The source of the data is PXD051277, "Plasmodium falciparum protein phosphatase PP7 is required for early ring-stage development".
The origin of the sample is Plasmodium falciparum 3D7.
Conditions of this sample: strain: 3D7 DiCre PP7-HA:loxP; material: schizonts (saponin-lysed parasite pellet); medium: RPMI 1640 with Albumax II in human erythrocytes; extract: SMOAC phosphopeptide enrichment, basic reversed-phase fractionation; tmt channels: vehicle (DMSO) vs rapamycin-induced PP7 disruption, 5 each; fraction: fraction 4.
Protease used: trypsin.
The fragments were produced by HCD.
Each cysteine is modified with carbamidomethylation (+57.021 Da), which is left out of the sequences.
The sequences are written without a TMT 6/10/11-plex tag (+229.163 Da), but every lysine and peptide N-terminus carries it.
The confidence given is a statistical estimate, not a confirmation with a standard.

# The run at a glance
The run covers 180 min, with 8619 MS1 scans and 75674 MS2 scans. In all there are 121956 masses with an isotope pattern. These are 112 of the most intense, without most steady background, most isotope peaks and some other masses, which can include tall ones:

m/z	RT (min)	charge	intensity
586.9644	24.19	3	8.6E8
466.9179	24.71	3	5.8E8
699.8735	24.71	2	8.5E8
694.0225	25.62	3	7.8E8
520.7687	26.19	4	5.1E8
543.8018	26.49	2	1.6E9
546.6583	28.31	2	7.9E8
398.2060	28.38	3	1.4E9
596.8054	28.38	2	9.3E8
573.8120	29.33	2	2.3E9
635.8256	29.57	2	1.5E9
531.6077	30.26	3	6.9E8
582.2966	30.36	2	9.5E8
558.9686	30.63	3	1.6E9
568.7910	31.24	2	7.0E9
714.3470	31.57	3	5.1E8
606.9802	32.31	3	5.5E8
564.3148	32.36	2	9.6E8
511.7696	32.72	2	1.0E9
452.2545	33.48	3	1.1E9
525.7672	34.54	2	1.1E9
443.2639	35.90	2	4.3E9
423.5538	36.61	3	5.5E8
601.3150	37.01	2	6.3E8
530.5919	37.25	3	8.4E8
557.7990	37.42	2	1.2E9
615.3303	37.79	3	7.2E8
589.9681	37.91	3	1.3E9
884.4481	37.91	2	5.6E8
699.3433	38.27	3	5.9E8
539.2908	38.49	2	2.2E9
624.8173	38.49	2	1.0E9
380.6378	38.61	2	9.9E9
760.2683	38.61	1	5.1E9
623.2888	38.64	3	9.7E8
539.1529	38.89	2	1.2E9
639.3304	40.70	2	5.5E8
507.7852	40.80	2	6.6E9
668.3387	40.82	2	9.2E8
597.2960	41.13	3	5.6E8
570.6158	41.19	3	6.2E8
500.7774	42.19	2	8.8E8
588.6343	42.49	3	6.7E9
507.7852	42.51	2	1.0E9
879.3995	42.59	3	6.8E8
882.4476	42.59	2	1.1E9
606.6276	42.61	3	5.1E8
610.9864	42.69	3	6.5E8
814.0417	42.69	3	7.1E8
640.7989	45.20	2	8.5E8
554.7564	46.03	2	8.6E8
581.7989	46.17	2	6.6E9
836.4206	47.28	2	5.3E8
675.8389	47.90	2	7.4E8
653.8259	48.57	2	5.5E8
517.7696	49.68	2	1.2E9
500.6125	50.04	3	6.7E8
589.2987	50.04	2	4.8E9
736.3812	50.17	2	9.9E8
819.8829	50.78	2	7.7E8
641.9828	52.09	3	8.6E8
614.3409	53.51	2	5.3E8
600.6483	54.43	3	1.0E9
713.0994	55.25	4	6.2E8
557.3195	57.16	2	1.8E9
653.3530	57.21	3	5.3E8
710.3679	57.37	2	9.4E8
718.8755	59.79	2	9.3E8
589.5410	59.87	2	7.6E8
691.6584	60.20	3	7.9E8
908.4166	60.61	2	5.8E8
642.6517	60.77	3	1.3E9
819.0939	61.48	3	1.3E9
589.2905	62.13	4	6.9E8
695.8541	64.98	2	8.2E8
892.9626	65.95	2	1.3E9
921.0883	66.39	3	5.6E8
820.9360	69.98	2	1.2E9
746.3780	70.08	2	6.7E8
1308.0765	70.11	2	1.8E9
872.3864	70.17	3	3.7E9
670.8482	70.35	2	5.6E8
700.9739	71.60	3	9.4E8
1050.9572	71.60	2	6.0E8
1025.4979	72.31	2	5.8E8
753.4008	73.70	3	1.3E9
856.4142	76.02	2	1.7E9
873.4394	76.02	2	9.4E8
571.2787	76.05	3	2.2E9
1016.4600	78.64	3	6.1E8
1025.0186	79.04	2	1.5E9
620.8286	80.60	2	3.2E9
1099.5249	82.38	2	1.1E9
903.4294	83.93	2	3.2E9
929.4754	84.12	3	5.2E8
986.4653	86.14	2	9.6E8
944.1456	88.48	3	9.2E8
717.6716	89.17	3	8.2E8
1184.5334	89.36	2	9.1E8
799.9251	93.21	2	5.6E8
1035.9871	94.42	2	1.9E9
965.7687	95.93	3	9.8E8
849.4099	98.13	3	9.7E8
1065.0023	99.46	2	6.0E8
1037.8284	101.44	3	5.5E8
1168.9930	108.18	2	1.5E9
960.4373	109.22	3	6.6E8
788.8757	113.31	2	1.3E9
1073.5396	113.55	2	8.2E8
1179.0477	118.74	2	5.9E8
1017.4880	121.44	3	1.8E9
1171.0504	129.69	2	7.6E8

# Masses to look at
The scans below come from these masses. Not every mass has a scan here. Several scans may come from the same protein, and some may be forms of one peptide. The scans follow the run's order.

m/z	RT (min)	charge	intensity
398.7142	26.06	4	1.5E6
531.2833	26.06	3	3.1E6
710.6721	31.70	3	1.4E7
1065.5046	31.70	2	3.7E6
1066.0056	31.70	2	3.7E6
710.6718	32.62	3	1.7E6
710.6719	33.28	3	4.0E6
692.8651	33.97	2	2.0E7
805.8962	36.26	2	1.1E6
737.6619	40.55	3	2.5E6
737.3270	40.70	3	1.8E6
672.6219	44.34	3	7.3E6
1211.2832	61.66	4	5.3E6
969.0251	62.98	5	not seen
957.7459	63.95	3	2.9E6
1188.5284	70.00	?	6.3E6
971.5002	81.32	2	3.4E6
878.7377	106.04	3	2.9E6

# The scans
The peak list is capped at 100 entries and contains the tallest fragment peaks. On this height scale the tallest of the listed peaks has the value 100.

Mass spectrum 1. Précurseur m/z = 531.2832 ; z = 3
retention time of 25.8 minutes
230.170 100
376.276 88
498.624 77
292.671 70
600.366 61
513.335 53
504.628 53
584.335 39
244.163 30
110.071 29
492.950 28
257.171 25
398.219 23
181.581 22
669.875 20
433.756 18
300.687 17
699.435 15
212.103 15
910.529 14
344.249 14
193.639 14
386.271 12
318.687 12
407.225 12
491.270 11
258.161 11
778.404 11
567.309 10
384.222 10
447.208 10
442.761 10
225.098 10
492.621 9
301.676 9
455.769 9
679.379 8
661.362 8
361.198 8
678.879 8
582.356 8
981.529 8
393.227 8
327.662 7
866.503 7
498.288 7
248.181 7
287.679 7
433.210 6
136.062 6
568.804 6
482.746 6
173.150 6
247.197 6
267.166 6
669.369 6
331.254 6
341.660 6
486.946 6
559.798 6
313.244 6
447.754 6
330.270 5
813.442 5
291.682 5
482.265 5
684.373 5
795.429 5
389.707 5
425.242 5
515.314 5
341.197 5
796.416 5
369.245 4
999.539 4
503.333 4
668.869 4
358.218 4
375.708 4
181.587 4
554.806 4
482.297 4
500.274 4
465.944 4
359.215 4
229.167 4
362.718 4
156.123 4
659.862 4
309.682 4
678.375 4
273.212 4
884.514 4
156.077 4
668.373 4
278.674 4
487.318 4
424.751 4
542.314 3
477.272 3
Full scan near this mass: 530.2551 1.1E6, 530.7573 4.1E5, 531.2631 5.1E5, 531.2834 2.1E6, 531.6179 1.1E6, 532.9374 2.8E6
First choice: RES(ph)PNVSHK
Match confidence: 0.99
Next best: -
Marked peaks:
110.071,immonium H
193.639,b(1) 2+
212.103,internal-PN
225.098,internal-SH
230.170,whole tag
257.171,y(2) 2+
258.161,b(2) 2+
291.682,y(3)-H2O 2+
292.671,b(3)-H3PO4 2+
300.687,y(3) 2+
341.197,b(4)-H3PO4 2+
341.660,b(3) 2+
376.276,y(1)
386.271,b(1)
398.219,b(5)-H3PO4 2+
447.208,b(5) 2+
447.754,b(6)-H3PO4 2+
455.769,y(6) 2+
487.318,a(2)
491.270,b(7)-H3PO4 2+
498.288,b(2)-NH3
498.624,parent-H3PO4 3+
513.335,y(2)
515.314,b(2)
554.806,y(8)-H3PO4 2+
559.798,b(8)-H3PO4 2+
582.356,y(3)-H2O
584.335,b(3)-H3PO4
600.366,y(3)
699.435,y(4)
795.429,b(5)-H3PO4
796.416,parent 2+
910.529,y(6)
981.529,b(7)-H3PO4

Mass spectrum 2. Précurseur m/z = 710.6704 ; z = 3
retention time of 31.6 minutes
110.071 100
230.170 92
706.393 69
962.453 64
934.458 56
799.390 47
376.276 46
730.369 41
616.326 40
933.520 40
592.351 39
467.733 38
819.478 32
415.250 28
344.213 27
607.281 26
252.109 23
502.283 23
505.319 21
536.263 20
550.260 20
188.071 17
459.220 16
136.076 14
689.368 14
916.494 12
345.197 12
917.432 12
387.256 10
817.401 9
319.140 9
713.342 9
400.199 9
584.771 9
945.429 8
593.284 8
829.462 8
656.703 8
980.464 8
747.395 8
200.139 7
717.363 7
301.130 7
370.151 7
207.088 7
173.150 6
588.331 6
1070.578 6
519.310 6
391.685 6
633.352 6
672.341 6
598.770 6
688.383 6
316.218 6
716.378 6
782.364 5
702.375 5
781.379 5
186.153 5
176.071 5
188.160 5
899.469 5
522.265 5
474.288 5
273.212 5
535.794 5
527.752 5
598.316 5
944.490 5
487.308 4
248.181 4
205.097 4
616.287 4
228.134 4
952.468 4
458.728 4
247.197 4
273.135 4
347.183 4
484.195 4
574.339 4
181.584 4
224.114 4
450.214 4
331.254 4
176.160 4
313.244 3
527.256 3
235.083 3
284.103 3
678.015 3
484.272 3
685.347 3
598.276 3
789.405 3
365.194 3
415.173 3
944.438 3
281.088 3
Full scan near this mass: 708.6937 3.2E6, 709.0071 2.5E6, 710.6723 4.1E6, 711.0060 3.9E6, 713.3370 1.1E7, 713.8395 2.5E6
First choice: NASNNS(ph)YHNINSEK
Match confidence: 0.99
Next best: -
Marked peaks:
110.071,immonium H
136.076,immonium Y
200.139,internal-NI-CO
224.114,internal-HN-CO
228.134,internal-NI
230.170,whole tag
252.109,internal-HN
273.135,internal-YH-CO
301.130,internal-YH
316.218,a(1)
344.213,b(1)
365.194,internal-HNI
376.276,y(1)
387.256,a(2)
415.173,internal-YHN
415.250,b(2)
474.288,a(3)
484.272,b(3)-H2O
487.308,y(2)-H2O
502.283,b(3)
505.319,y(2)
535.794,y(7) 2+
550.260,b(8)-H3PO4 2+
574.339,y(3)-H2O
588.331,a(4)
592.351,y(3)
598.316,b(4)-H2O
607.281,b(9)-H3PO4 2+
616.326,b(4)
678.015,parent-H3PO4 3+
688.383,y(4)-H2O
689.368,y(4)-NH3
702.375,a(5)
706.393,y(4)
713.342,b(5)-NH3
730.369,b(5)
799.390,b(6)-H3PO4
819.478,y(5)
916.494,y(6)-NH3
933.520,y(6)
962.453,b(7)-H3PO4
1070.578,y(7)

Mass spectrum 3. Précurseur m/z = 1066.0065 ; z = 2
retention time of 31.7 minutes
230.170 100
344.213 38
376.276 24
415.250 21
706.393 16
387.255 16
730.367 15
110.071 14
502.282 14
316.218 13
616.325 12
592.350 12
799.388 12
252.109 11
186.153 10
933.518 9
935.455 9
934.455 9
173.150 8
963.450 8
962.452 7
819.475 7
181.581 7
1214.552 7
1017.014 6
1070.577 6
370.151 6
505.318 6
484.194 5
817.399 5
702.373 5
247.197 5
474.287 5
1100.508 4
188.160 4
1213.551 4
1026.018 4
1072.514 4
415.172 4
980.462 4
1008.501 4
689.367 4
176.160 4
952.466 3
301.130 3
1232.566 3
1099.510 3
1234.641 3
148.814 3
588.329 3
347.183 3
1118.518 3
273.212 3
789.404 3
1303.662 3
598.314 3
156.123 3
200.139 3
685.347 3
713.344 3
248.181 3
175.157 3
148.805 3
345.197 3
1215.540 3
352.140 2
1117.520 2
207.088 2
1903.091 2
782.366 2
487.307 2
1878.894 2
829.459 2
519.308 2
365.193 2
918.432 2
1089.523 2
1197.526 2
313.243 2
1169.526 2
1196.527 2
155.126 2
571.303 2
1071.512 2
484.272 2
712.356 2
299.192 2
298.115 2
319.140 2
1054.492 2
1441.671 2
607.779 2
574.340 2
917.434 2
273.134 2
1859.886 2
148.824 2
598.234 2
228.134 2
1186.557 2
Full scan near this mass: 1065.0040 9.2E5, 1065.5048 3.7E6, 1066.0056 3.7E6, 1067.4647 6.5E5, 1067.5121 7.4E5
First choice: NASNNS(ph)YHNINSEK via the M+1 peak
Match confidence: 0.99
Next best: -
Marked peaks:
110.071,immonium H
200.139,internal-NI-CO
228.134,internal-NI
230.170,whole tag
252.109,internal-HN
273.134,internal-YH-CO
301.130,internal-YH
316.218,a(1)
344.213,b(1)
365.193,internal-HNI
376.276,y(1)
387.255,a(2)
415.172,internal-YHN
415.250,b(2)
474.287,a(3)
484.272,b(3)-H2O
487.307,y(2)-H2O
502.282,b(3)
505.318,y(2)
574.340,y(3)-H2O
588.329,a(4)
592.350,y(3)
598.314,b(4)-H2O
616.325,b(4)
689.367,y(4)-NH3
702.373,a(5)
706.393,y(4)
712.356,b(5)-H2O
713.344,b(5)-NH3
730.367,b(5)
799.388,b(6)-H3PO4
819.475,y(5)
933.518,y(6)
962.452,b(7)-H3PO4
963.450,b(7)-H3PO4 isotope
1070.577,y(7)
1099.510,b(8)-H3PO4
1100.508,b(8)-H3PO4 isotope
1213.551,b(9)-H3PO4
1214.552,b(9)-H3PO4 isotope

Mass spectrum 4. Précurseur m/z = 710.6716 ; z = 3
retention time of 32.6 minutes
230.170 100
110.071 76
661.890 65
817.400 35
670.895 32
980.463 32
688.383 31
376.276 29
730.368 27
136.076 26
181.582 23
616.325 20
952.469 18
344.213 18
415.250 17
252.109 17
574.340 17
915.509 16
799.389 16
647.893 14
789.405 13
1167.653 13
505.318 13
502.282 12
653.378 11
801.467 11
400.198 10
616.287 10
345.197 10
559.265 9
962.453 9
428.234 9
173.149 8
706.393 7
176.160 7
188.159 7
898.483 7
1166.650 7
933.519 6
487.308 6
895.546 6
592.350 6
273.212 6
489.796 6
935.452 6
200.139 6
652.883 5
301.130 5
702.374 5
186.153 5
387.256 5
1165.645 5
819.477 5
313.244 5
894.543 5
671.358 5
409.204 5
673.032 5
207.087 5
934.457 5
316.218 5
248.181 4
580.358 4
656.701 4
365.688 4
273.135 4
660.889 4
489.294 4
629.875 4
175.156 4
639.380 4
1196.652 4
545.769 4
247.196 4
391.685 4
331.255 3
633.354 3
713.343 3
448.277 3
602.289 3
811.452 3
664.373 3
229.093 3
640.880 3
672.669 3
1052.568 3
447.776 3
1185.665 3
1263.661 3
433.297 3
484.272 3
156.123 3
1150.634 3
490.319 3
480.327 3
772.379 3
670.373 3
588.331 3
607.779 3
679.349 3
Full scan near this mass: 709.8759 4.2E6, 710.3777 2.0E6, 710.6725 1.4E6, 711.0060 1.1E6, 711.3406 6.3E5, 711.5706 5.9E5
The same precursor as scan 2. A modification may sit on another residue here, which would move the fragments between the two sites. The peaks in common include that scan's b(1), b(2), b(3), b(4), b(5), y(1) and y(2).
First choice: NASNNSYHNINS(ph)EK
Match confidence: 0.99
Next best: -
Marked peaks:
110.071,immonium H
136.076,immonium Y
229.093,internal-NN
230.170,whole tag
252.109,internal-HN
273.135,internal-YH-CO
301.130,internal-YH
316.218,a(1)
344.213,b(1)
376.276,y(1)
387.256,a(2)
415.250,b(2)
484.272,b(3)-H2O
487.308,y(2)-H2O
502.282,b(3)
505.318,y(2)
559.265,b(8) 2+
574.340,y(3)-H3PO4
588.331,a(4)
607.779,b(9)-NH3 2+
616.287,b(9) 2+
616.325,b(4)
688.383,y(4)-H3PO4
702.374,a(5)
713.343,b(5)-NH3
730.368,b(5)
789.405,a(6)
799.389,b(6)-H2O
801.467,y(5)-H3PO4
817.400,b(6)
915.509,y(6)-H3PO4
952.469,a(7)
962.453,b(7)-H2O
980.463,b(7)
1052.568,y(7)-H3PO4

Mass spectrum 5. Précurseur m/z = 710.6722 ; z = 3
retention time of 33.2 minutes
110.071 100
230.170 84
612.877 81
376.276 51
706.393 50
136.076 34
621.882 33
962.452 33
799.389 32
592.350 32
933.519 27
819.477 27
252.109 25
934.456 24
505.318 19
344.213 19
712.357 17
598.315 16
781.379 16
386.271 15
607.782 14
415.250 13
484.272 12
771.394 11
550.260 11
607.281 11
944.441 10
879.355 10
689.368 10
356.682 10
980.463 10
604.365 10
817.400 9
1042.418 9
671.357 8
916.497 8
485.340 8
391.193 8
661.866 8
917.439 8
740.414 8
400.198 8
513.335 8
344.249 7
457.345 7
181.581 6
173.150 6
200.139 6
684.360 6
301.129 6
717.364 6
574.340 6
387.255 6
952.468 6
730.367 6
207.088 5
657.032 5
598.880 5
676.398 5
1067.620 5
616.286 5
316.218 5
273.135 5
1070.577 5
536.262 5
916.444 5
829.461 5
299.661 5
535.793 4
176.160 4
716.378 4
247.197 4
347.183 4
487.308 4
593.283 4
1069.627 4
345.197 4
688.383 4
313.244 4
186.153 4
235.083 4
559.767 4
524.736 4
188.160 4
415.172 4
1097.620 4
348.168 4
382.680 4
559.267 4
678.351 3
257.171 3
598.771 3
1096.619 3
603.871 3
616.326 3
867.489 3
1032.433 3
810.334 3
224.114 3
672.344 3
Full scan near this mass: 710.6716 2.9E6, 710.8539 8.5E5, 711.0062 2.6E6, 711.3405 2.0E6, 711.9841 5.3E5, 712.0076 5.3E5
Same precursor as scan 4. A modification may sit on another residue here, which would move the fragments between the two sites. The peaks in common include scan 4's b(1), b(2), y(1) and y(2).
First choice: NAS(ph)NNSYHNINSEK
Match confidence: 0.99
Next best: -
Marked peaks:
110.071,immonium H
136.076,immonium Y
224.114,internal-HN-CO
230.170,whole tag
252.109,internal-HN
273.135,internal-YH-CO
301.129,internal-YH
316.218,a(1)
344.213,b(1)
376.276,y(1)
387.255,a(2)
415.172,internal-YHN
415.250,b(2)
484.272,b(3)-H3PO4
487.308,y(2)-H2O
505.318,y(2)
535.793,y(7) 2+
550.260,b(8)-H3PO4 2+
574.340,y(3)-H2O
592.350,y(3)
598.315,b(4)-H3PO4
607.281,b(9)-H3PO4 2+
607.782,b(9)-H3PO4 2+ isotope
688.383,y(4)-H2O
689.368,y(4)-NH3
706.393,y(4)
712.357,b(5)-H3PO4
799.389,b(6)-H3PO4
810.334,b(5)
819.477,y(5)
879.355,b(6)-H2O
916.497,y(6)-NH3
933.519,y(6)
962.452,b(7)-H3PO4
1042.418,b(7)-H2O
1070.577,y(7)

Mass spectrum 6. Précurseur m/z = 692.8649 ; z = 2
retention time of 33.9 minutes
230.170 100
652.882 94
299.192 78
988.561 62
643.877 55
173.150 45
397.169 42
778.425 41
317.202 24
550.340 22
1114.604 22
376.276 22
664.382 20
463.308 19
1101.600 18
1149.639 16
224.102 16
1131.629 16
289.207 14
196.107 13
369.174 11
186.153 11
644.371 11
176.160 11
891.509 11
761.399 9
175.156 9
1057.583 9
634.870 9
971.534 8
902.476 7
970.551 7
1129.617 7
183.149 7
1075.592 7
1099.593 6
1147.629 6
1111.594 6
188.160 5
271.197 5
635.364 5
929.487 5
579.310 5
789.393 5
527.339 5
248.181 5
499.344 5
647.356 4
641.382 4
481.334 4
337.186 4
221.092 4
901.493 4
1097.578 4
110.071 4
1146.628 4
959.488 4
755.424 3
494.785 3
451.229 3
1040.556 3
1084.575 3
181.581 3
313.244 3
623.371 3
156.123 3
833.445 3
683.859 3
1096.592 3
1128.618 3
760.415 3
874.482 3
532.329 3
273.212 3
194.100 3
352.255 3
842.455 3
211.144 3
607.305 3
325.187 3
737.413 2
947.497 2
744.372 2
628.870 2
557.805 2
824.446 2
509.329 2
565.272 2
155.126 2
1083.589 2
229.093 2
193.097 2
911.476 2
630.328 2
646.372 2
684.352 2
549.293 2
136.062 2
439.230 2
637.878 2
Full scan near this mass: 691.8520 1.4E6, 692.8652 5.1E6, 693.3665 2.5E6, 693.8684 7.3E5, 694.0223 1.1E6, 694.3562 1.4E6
First choice: S(ph)PINNSSK
Match confidence: 0.99
Next best: -
Marked peaks:
230.170,whole tag
325.187,internal-PIN
369.174,a(1)
376.276,y(1)
397.169,b(1)
439.230,internal-PINN
463.308,y(2)
494.785,y(7) 2+
509.329,b(3)-H3PO4
532.329,y(3)-H2O
550.340,y(3)
579.310,a(3)
607.305,b(3)
623.371,b(4)-H3PO4
643.877,parent-H3PO4 2+
646.372,y(4)-H2O
647.356,y(4)-NH3
664.382,y(4)
683.859,parent-H2O 2+
684.352,parent-NH3 2+
737.413,b(5)-H3PO4
760.415,y(5)-H2O
761.399,y(5)-NH3
778.425,y(5)
824.446,b(6)-H3PO4
874.482,y(6)-NH3
891.509,y(6)
911.476,b(7)-H3PO4
970.551,y(7)-H2O
971.534,y(7)-NH3
988.561,y(7)

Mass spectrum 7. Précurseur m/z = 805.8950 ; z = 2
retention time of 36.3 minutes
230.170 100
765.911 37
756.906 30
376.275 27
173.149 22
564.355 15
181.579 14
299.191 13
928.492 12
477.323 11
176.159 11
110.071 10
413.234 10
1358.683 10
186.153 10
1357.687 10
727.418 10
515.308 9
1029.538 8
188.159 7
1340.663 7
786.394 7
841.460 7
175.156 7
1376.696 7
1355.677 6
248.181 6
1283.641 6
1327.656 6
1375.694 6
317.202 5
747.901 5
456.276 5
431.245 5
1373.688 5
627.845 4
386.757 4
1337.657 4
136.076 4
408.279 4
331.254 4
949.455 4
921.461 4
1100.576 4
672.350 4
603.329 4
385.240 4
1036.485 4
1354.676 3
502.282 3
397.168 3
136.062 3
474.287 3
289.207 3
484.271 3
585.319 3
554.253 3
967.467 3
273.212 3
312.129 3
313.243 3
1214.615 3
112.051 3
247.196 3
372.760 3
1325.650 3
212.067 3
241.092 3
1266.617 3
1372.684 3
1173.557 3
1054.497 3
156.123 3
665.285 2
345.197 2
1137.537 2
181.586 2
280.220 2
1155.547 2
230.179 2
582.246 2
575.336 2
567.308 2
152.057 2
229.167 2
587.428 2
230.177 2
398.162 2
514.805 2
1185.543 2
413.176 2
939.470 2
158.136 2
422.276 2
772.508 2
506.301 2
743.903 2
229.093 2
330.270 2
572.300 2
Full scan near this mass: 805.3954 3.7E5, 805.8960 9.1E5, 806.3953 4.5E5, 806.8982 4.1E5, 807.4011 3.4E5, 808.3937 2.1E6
First choice: S(ph)NATSNYSTK
Match confidence: 0.99
Next best: -
Marked peaks:
136.076,immonium Y
230.170,whole tag
376.275,y(1)
397.168,b(1)
413.234,b(2)-H3PO4
477.323,y(2)
484.271,b(3)-H3PO4
554.253,a(3)
564.355,y(3)
582.246,b(3)
585.319,b(4)-H3PO4
665.285,b(4)-H2O
672.350,b(5)-H3PO4
727.418,y(4)
756.906,parent-H3PO4 2+
786.394,b(6)-H3PO4
841.460,y(5)
928.492,y(6)
949.455,b(7)-H3PO4
1029.538,y(7)
1036.485,b(8)-H3PO4
1100.576,y(8)
1137.537,b(9)-H3PO4
1214.615,y(9)

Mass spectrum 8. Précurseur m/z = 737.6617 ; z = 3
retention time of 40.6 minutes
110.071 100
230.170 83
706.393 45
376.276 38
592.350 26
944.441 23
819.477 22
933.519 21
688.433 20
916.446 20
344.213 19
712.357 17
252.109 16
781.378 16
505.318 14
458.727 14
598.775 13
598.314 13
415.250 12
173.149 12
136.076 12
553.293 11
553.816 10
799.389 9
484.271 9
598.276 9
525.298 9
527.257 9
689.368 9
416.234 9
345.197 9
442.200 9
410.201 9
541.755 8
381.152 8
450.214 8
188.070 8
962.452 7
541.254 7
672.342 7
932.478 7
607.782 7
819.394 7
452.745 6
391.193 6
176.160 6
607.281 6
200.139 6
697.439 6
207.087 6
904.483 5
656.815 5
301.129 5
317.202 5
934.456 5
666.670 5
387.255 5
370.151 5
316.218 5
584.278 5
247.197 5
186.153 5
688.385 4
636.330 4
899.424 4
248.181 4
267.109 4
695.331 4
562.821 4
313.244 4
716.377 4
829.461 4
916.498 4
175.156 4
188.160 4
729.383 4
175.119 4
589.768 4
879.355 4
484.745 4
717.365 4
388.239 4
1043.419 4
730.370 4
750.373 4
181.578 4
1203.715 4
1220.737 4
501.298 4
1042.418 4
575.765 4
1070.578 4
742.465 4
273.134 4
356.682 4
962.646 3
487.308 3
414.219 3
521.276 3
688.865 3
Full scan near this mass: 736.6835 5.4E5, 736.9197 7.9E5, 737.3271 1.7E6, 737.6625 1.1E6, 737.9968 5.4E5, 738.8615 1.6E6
First choice: NAS(ph)NNSY(ph)HNINSEK via the M+1 peak
Match confidence: 0.65
Next best: NAS(ph)NNS(ph)YHNINSEK via the M+1 peak, probability 0.30
Same sequence; the site is what is uncertain.
Marked peaks for the leading candidate:
110.071,immonium H
136.076,immonium Y
230.170,whole tag
252.109,internal-HN
316.218,a(1)
344.213,b(1)
376.276,y(1)
387.255,a(2)
415.250,b(2)
484.271,b(3)-H3PO4
487.308,y(2)-H2O
505.318,y(2)
592.350,y(3)
598.314,b(4)-H3PO4
688.385,y(4)-H2O
689.368,y(4)-NH3
706.393,y(4)
712.357,b(5)-H3PO4
799.389,b(6)-H3PO4
819.477,y(5)
879.355,b(6)-H2O
916.498,y(6)-NH3
933.519,y(6)
1042.418,b(7)-H3PO4
1043.419,b(7)-H3PO4 isotope
1070.578,y(7)

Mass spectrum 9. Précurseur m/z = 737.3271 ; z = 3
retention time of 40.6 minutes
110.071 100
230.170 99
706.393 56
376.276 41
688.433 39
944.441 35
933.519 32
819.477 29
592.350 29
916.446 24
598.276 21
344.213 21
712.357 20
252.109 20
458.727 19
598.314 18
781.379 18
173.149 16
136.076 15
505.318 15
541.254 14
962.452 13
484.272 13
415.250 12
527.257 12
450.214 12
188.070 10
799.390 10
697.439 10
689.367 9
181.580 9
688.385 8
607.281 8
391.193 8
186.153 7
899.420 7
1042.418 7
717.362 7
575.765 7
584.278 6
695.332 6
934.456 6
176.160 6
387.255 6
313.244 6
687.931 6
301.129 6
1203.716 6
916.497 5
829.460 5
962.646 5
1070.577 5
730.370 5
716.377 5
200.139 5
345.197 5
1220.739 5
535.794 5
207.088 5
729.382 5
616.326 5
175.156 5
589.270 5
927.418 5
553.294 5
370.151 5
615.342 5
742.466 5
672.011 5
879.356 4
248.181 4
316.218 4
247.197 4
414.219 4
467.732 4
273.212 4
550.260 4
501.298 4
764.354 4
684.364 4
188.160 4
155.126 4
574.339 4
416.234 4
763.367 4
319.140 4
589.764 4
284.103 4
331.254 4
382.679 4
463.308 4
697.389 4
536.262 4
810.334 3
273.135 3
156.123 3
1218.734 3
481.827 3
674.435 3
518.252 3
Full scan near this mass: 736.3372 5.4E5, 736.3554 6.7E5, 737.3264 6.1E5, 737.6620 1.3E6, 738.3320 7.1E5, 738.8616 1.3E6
Against scan 5, this peptide measures about 79.96 Da heavier. Recurring here: that scan's y(1), y(2), y(3), y(4), y(5), y(6), y(7) and y(7) 2+.
First choice: NAS(ph)NNSY(ph)HNINSEK
Match confidence: 0.70
Next best: NAS(ph)NNS(ph)YHNINSEK, probability 0.25
Same sequence; the site is what is uncertain.
Marked peaks for the leading candidate:
110.071,immonium H
136.076,immonium Y
230.170,whole tag
252.109,internal-HN
316.218,a(1)
344.213,b(1)
376.276,y(1)
387.255,a(2)
415.250,b(2)
484.272,b(3)-H3PO4
505.318,y(2)
535.794,y(7) 2+
574.339,y(3)-H2O
592.350,y(3)
598.314,b(4)-H3PO4
688.385,y(4)-H2O
689.367,y(4)-NH3
706.393,y(4)
712.357,b(5)-H3PO4
799.390,b(6)-H3PO4
810.334,b(5)
819.477,y(5)
879.356,b(6)-H2O
916.497,y(6)-NH3
933.519,y(6)
1042.418,b(7)-H3PO4
1070.577,y(7)

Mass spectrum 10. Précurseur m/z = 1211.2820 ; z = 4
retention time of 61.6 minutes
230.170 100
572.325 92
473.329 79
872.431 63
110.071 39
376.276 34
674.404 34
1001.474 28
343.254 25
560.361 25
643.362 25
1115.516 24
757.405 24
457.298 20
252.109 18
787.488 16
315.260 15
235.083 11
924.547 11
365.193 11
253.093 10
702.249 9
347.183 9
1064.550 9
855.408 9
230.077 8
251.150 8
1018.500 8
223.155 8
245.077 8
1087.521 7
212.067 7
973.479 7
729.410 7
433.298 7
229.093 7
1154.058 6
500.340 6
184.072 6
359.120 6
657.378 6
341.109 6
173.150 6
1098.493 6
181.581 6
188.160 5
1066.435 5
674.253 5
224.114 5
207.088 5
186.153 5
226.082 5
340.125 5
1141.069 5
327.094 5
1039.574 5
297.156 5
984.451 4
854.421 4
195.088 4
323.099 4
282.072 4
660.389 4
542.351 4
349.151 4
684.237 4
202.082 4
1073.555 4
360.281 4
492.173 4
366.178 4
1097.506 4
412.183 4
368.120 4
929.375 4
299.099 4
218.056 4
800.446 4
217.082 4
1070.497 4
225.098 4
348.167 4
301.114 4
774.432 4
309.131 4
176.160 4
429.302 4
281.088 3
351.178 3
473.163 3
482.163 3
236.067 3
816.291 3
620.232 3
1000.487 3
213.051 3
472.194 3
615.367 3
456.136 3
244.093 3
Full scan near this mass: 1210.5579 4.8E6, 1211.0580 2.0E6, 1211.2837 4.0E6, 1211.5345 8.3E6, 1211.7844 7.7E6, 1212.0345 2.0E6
First choice: LNDANDENIS(ph)NDENNANDENNVNHINHGYNDDHLNSPK via the M+1 peak
Match confidence: 0.45
Next best: LNDANDENISNDENNANDENNVNHINHGY(ph)NDDHLNSPK via the M+1 peak, probability 0.05
Same sequence; the site is what is uncertain.
Marked peaks for the leading candidate:
110.071,immonium H
184.072,internal-NS-H2O
195.088,internal-HG
202.082,internal-NS
217.082,internal-DE-CO
223.155,internal-HI-CO
224.114,internal-NH-CO
225.098,internal-DH-CO
226.082,internal-EN-H2O
229.093,internal-NN
230.077,internal-ND
230.170,whole tag
244.093,internal-EN
245.077,internal-DE
251.150,internal-HI
252.109,internal-NH
253.093,internal-DH
281.088,internal-IS(ph)
301.114,internal-NDA
309.131,internal-NHG
315.260,a(1)
341.109,internal-NDE-H2O
343.254,b(1)
351.178,internal-VNH
359.120,internal-NDE
365.193,internal-NHI
366.178,internal-DHL
368.120,internal-DDH
376.276,y(1)
429.302,a(2)
457.298,b(2)
472.194,internal-NHGY
473.163,internal-NDEN
473.329,y(2)
482.163,internal-NDDH
542.351,y(3)-H2O
560.361,y(3)
572.325,b(3)
615.367,a(4)
643.362,b(4)
657.378,y(4)-NH3
674.404,y(4)
729.410,a(5)
757.405,b(5)
787.488,y(5)
854.421,b(6)-H2O
855.408,b(6)-NH3
872.431,b(6)
924.547,y(6)
973.479,a(7)
984.451,b(7)-NH3
1001.474,b(7)
1039.574,y(7)
1087.521,a(8)
1097.506,b(8)-H2O
1098.493,b(8)-NH3
1115.516,b(8)

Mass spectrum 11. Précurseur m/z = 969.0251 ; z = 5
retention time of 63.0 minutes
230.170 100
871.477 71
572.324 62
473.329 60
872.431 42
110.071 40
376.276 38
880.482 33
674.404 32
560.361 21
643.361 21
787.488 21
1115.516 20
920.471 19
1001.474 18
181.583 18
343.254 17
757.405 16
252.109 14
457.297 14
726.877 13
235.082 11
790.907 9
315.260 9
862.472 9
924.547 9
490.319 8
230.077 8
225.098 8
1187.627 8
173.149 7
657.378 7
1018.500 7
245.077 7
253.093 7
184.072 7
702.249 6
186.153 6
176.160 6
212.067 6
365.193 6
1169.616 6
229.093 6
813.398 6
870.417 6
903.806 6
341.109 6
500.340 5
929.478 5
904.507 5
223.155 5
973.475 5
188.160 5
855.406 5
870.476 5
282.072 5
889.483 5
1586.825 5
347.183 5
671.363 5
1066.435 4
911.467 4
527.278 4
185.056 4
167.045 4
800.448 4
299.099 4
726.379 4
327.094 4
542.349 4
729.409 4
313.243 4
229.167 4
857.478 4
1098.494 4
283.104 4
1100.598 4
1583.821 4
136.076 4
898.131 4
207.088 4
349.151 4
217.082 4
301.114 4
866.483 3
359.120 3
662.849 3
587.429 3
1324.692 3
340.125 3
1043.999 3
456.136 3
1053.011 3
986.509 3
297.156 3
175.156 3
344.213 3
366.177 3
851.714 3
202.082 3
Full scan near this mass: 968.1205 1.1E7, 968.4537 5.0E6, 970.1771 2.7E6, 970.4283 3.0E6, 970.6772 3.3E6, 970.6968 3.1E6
First choice: LNDANDENIS(ph)NDENNANDENNVNHINHGYNDDHLNSPK
Match confidence: 0.90
Next best: -
Marked peaks:
110.071,immonium H
136.076,immonium Y
184.072,internal-NS-H2O
202.082,internal-NS
217.082,internal-DE-CO
225.098,internal-DH-CO
229.093,internal-NN
230.077,internal-ND
230.170,whole tag
245.077,internal-DE
252.109,internal-NH
253.093,internal-DH
301.114,internal-NDA
315.260,a(1)
341.109,internal-NDE-H2O
343.254,b(1)
359.120,internal-NDE
365.193,internal-NHI
366.177,internal-DHL
376.276,y(1)
457.297,b(2)
473.329,y(2)
542.349,y(3)-H2O
560.361,y(3)
572.324,b(3)
643.361,b(4)
657.378,y(4)-NH3
674.404,y(4)
729.409,a(5)
757.405,b(5)
787.488,y(5)
813.398,y(12) 2+
855.406,b(6)-NH3
870.417,y(13) 2+
872.431,b(6)
924.547,y(6)
973.475,a(7)
1001.474,b(7)
1043.999,y(16)-NH3 2+
1098.494,b(8)-NH3
1115.516,b(8)

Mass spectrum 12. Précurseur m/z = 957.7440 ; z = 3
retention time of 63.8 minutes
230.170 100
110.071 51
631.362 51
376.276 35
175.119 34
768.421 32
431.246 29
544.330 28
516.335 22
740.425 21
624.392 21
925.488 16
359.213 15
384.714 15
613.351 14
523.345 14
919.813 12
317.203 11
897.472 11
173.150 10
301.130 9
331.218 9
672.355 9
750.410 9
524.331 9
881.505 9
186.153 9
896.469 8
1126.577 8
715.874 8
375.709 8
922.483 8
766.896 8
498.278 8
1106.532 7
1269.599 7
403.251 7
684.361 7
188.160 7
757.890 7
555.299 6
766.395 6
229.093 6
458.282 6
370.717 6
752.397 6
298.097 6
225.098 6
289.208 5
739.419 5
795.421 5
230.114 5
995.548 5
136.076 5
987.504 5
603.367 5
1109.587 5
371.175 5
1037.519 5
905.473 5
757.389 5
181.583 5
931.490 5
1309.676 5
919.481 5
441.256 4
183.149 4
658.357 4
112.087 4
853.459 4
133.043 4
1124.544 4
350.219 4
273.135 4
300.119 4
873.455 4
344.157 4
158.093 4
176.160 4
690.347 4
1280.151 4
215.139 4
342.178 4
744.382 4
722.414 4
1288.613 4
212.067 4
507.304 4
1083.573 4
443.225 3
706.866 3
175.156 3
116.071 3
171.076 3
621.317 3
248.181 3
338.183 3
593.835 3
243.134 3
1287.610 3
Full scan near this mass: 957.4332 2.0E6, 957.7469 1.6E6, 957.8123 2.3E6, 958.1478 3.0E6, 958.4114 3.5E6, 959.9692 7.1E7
First choice: SNISHINNCHY(ph)SDS(ph)NDTFK
Match confidence: 0.85
Next best: SNISHINNCHYS(ph)DS(ph)NDTFK, probability 0.05; SNISHINNCHY(ph)S(ph)DSNDTFK, probability 0.05
Same sequence; the site is what is uncertain.
Marked peaks for the leading candidate:
110.071,immonium H
133.043,immonium C(cam)
136.076,immonium Y
225.098,internal-SH
229.093,internal-NN
230.170,whole tag
289.208,a(1)
298.097,internal-CH
317.203,b(1)
338.183,internal-ISH
342.178,internal-INN
375.709,b(5)-H2O 2+
376.276,y(1)
384.714,b(5) 2+
403.251,a(2)
431.246,b(2)
441.256,b(6) 2+
498.278,b(7) 2+
516.335,a(3)
523.345,y(2)
544.330,b(3)
555.299,b(8) 2+
603.367,a(4)
613.351,b(4)-H2O
624.392,y(3)
631.362,b(4)
739.419,y(4)
740.425,a(5)
750.410,b(5)-H2O
768.421,b(5)
853.459,y(5)
881.505,b(6)
922.483,y(6)-H3PO4
995.548,b(7)
1037.519,y(7)-H3PO4
1109.587,b(8)
1124.544,y(8)-H3PO4

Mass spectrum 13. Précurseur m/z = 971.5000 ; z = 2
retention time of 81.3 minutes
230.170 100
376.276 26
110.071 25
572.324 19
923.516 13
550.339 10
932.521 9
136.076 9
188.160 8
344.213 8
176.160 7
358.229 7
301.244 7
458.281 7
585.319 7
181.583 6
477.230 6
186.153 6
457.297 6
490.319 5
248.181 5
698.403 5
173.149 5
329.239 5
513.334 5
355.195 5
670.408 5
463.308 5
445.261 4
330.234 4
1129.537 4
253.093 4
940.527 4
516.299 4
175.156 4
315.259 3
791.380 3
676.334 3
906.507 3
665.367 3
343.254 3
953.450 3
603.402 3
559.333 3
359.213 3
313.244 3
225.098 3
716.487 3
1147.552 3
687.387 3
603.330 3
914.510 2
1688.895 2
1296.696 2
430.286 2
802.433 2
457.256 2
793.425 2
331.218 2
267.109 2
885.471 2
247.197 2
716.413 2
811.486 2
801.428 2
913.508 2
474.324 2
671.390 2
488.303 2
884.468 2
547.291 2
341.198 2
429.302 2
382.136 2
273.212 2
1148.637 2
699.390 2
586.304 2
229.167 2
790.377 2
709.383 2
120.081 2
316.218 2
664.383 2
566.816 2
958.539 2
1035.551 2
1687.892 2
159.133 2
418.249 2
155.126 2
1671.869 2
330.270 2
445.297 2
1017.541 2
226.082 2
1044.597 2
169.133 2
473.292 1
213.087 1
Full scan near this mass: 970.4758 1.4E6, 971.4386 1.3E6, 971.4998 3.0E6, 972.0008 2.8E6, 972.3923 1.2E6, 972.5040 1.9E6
First choice: VETQNT(ph)EDILNK
Match confidence: 0.90
Next best: -
Marked peaks:
230.170,whole tag
301.244,a(1)
329.239,b(1)
376.276,y(1)
430.286,a(2)
458.281,b(2)
473.292,y(2)-NH3
490.319,y(2)
559.333,b(3)
603.402,y(3)
687.387,b(4)
716.487,y(4)
801.428,b(5)
884.468,b(6)-H3PO4

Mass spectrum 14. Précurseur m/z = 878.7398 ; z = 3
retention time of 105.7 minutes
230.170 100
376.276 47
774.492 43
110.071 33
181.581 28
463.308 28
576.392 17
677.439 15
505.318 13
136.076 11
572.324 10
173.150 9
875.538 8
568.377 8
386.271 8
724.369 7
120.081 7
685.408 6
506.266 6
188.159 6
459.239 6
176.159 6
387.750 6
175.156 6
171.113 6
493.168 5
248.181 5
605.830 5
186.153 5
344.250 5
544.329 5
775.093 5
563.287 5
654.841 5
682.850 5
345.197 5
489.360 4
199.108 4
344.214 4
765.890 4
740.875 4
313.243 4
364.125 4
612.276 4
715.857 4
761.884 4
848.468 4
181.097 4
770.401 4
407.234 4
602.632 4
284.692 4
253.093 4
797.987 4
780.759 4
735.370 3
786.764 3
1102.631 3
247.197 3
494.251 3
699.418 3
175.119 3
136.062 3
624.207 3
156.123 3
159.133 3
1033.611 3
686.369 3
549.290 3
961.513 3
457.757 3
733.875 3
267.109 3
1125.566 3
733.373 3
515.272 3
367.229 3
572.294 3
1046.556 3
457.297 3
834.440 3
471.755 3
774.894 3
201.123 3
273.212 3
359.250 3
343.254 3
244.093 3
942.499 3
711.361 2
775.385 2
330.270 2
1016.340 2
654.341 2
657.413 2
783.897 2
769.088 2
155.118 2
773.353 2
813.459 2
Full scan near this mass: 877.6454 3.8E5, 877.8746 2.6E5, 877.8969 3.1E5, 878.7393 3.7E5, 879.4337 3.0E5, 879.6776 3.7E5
First choice: RIS(ph)MNES(ph)NLS(ph)GTTPTLSK
Match confidence: 0.85
Next best: RIS(ph)MNES(ph)NLSGT(ph)TPTLSK, probability 0.05
Same sequence; the site is what is uncertain.
Marked peaks for the leading candidate:
230.170,whole tag
284.692,b(3)-H3PO4 2+
359.250,y(1)-NH3
376.276,y(1)
386.271,b(1)
387.750,y(5) 2+
407.234,b(5)-H3PO4 2+
463.308,y(2)
471.755,b(6)-H3PO4 2+
568.377,b(3)-H3PO4
576.392,y(3)
612.276,b(8)-H3PO4 2+
677.439,y(4)
699.418,b(4)-H3PO4
774.492,y(5)
813.459,b(5)-H3PO4
875.538,y(6)
942.499,b(6)-H3PO4
1033.611,y(8)
1102.631,y(9)-H3PO4

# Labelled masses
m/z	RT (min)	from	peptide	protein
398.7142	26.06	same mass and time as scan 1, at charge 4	RES(ph)PNVSHK	TOG domain-containing protein (A0A5K1K9E8)
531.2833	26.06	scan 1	RES(ph)PNVSHK	TOG domain-containing protein (A0A5K1K9E8)
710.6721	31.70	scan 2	NASNNS(ph)YHNINSEK	TOG domain-containing protein (A0A5K1K9E8)
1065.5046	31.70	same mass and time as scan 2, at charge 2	NASNNS(ph)YHNINSEK	TOG domain-containing protein (A0A5K1K9E8)
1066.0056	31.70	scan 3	NASNNS(ph)YHNINSEK via the M+1 peak	TOG domain-containing protein (A0A5K1K9E8)
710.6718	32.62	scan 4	NASNNSYHNINS(ph)EK	TOG domain-containing protein (A0A5K1K9E8)
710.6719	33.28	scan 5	NAS(ph)NNSYHNINSEK	TOG domain-containing protein (A0A5K1K9E8)
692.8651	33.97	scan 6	S(ph)PINNSSK	TOG domain-containing protein (A0A5K1K9E8)
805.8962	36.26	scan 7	S(ph)NATSNYSTK	TOG domain-containing protein (A0A5K1K9E8)
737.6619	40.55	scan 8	NAS(ph)NNSY(ph)HNINSEK via the M+1 peak (site uncertain)	TOG domain-containing protein (A0A5K1K9E8)
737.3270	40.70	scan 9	NAS(ph)NNSY(ph)HNINSEK (site uncertain)	TOG domain-containing protein (A0A5K1K9E8)
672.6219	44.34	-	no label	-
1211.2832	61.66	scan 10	LNDANDENIS(ph)NDENNANDENNVNHINHGYNDDHLNSPK via the M+1 peak (only a guess)	TOG domain-containing protein (A0A5K1K9E8), if the peptide is right
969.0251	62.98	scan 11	LNDANDENIS(ph)NDENNANDENNVNHINHGYNDDHLNSPK	TOG domain-containing protein (A0A5K1K9E8)
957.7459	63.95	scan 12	SNISHINNCHY(ph)SDS(ph)NDTFK (site uncertain)	TOG domain-containing protein (A0A5K1K9E8)
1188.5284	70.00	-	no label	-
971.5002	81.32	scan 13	VETQNT(ph)EDILNK	TOG domain-containing protein (A0A5K1K9E8)
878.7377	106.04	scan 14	RIS(ph)MNES(ph)NLS(ph)GTTPTLSK (site uncertain)	TOG domain-containing protein (A0A5K1K9E8)

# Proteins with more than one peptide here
- Scans 1, 2, 3, 4, 5, 6, 7, 8, 9, 11, 12, 13 and 14: 8 peptides of TOG domain-containing protein (PF3D7_1322200, A0A5K1K9E8). These scans cover residues 60-71, 717-754, 1212-1219, 1579-1596, 3199-3207, 3283-3301, 3306-3319 and 3411-3420 of its 3438 residues. Scan 10 may belong here too.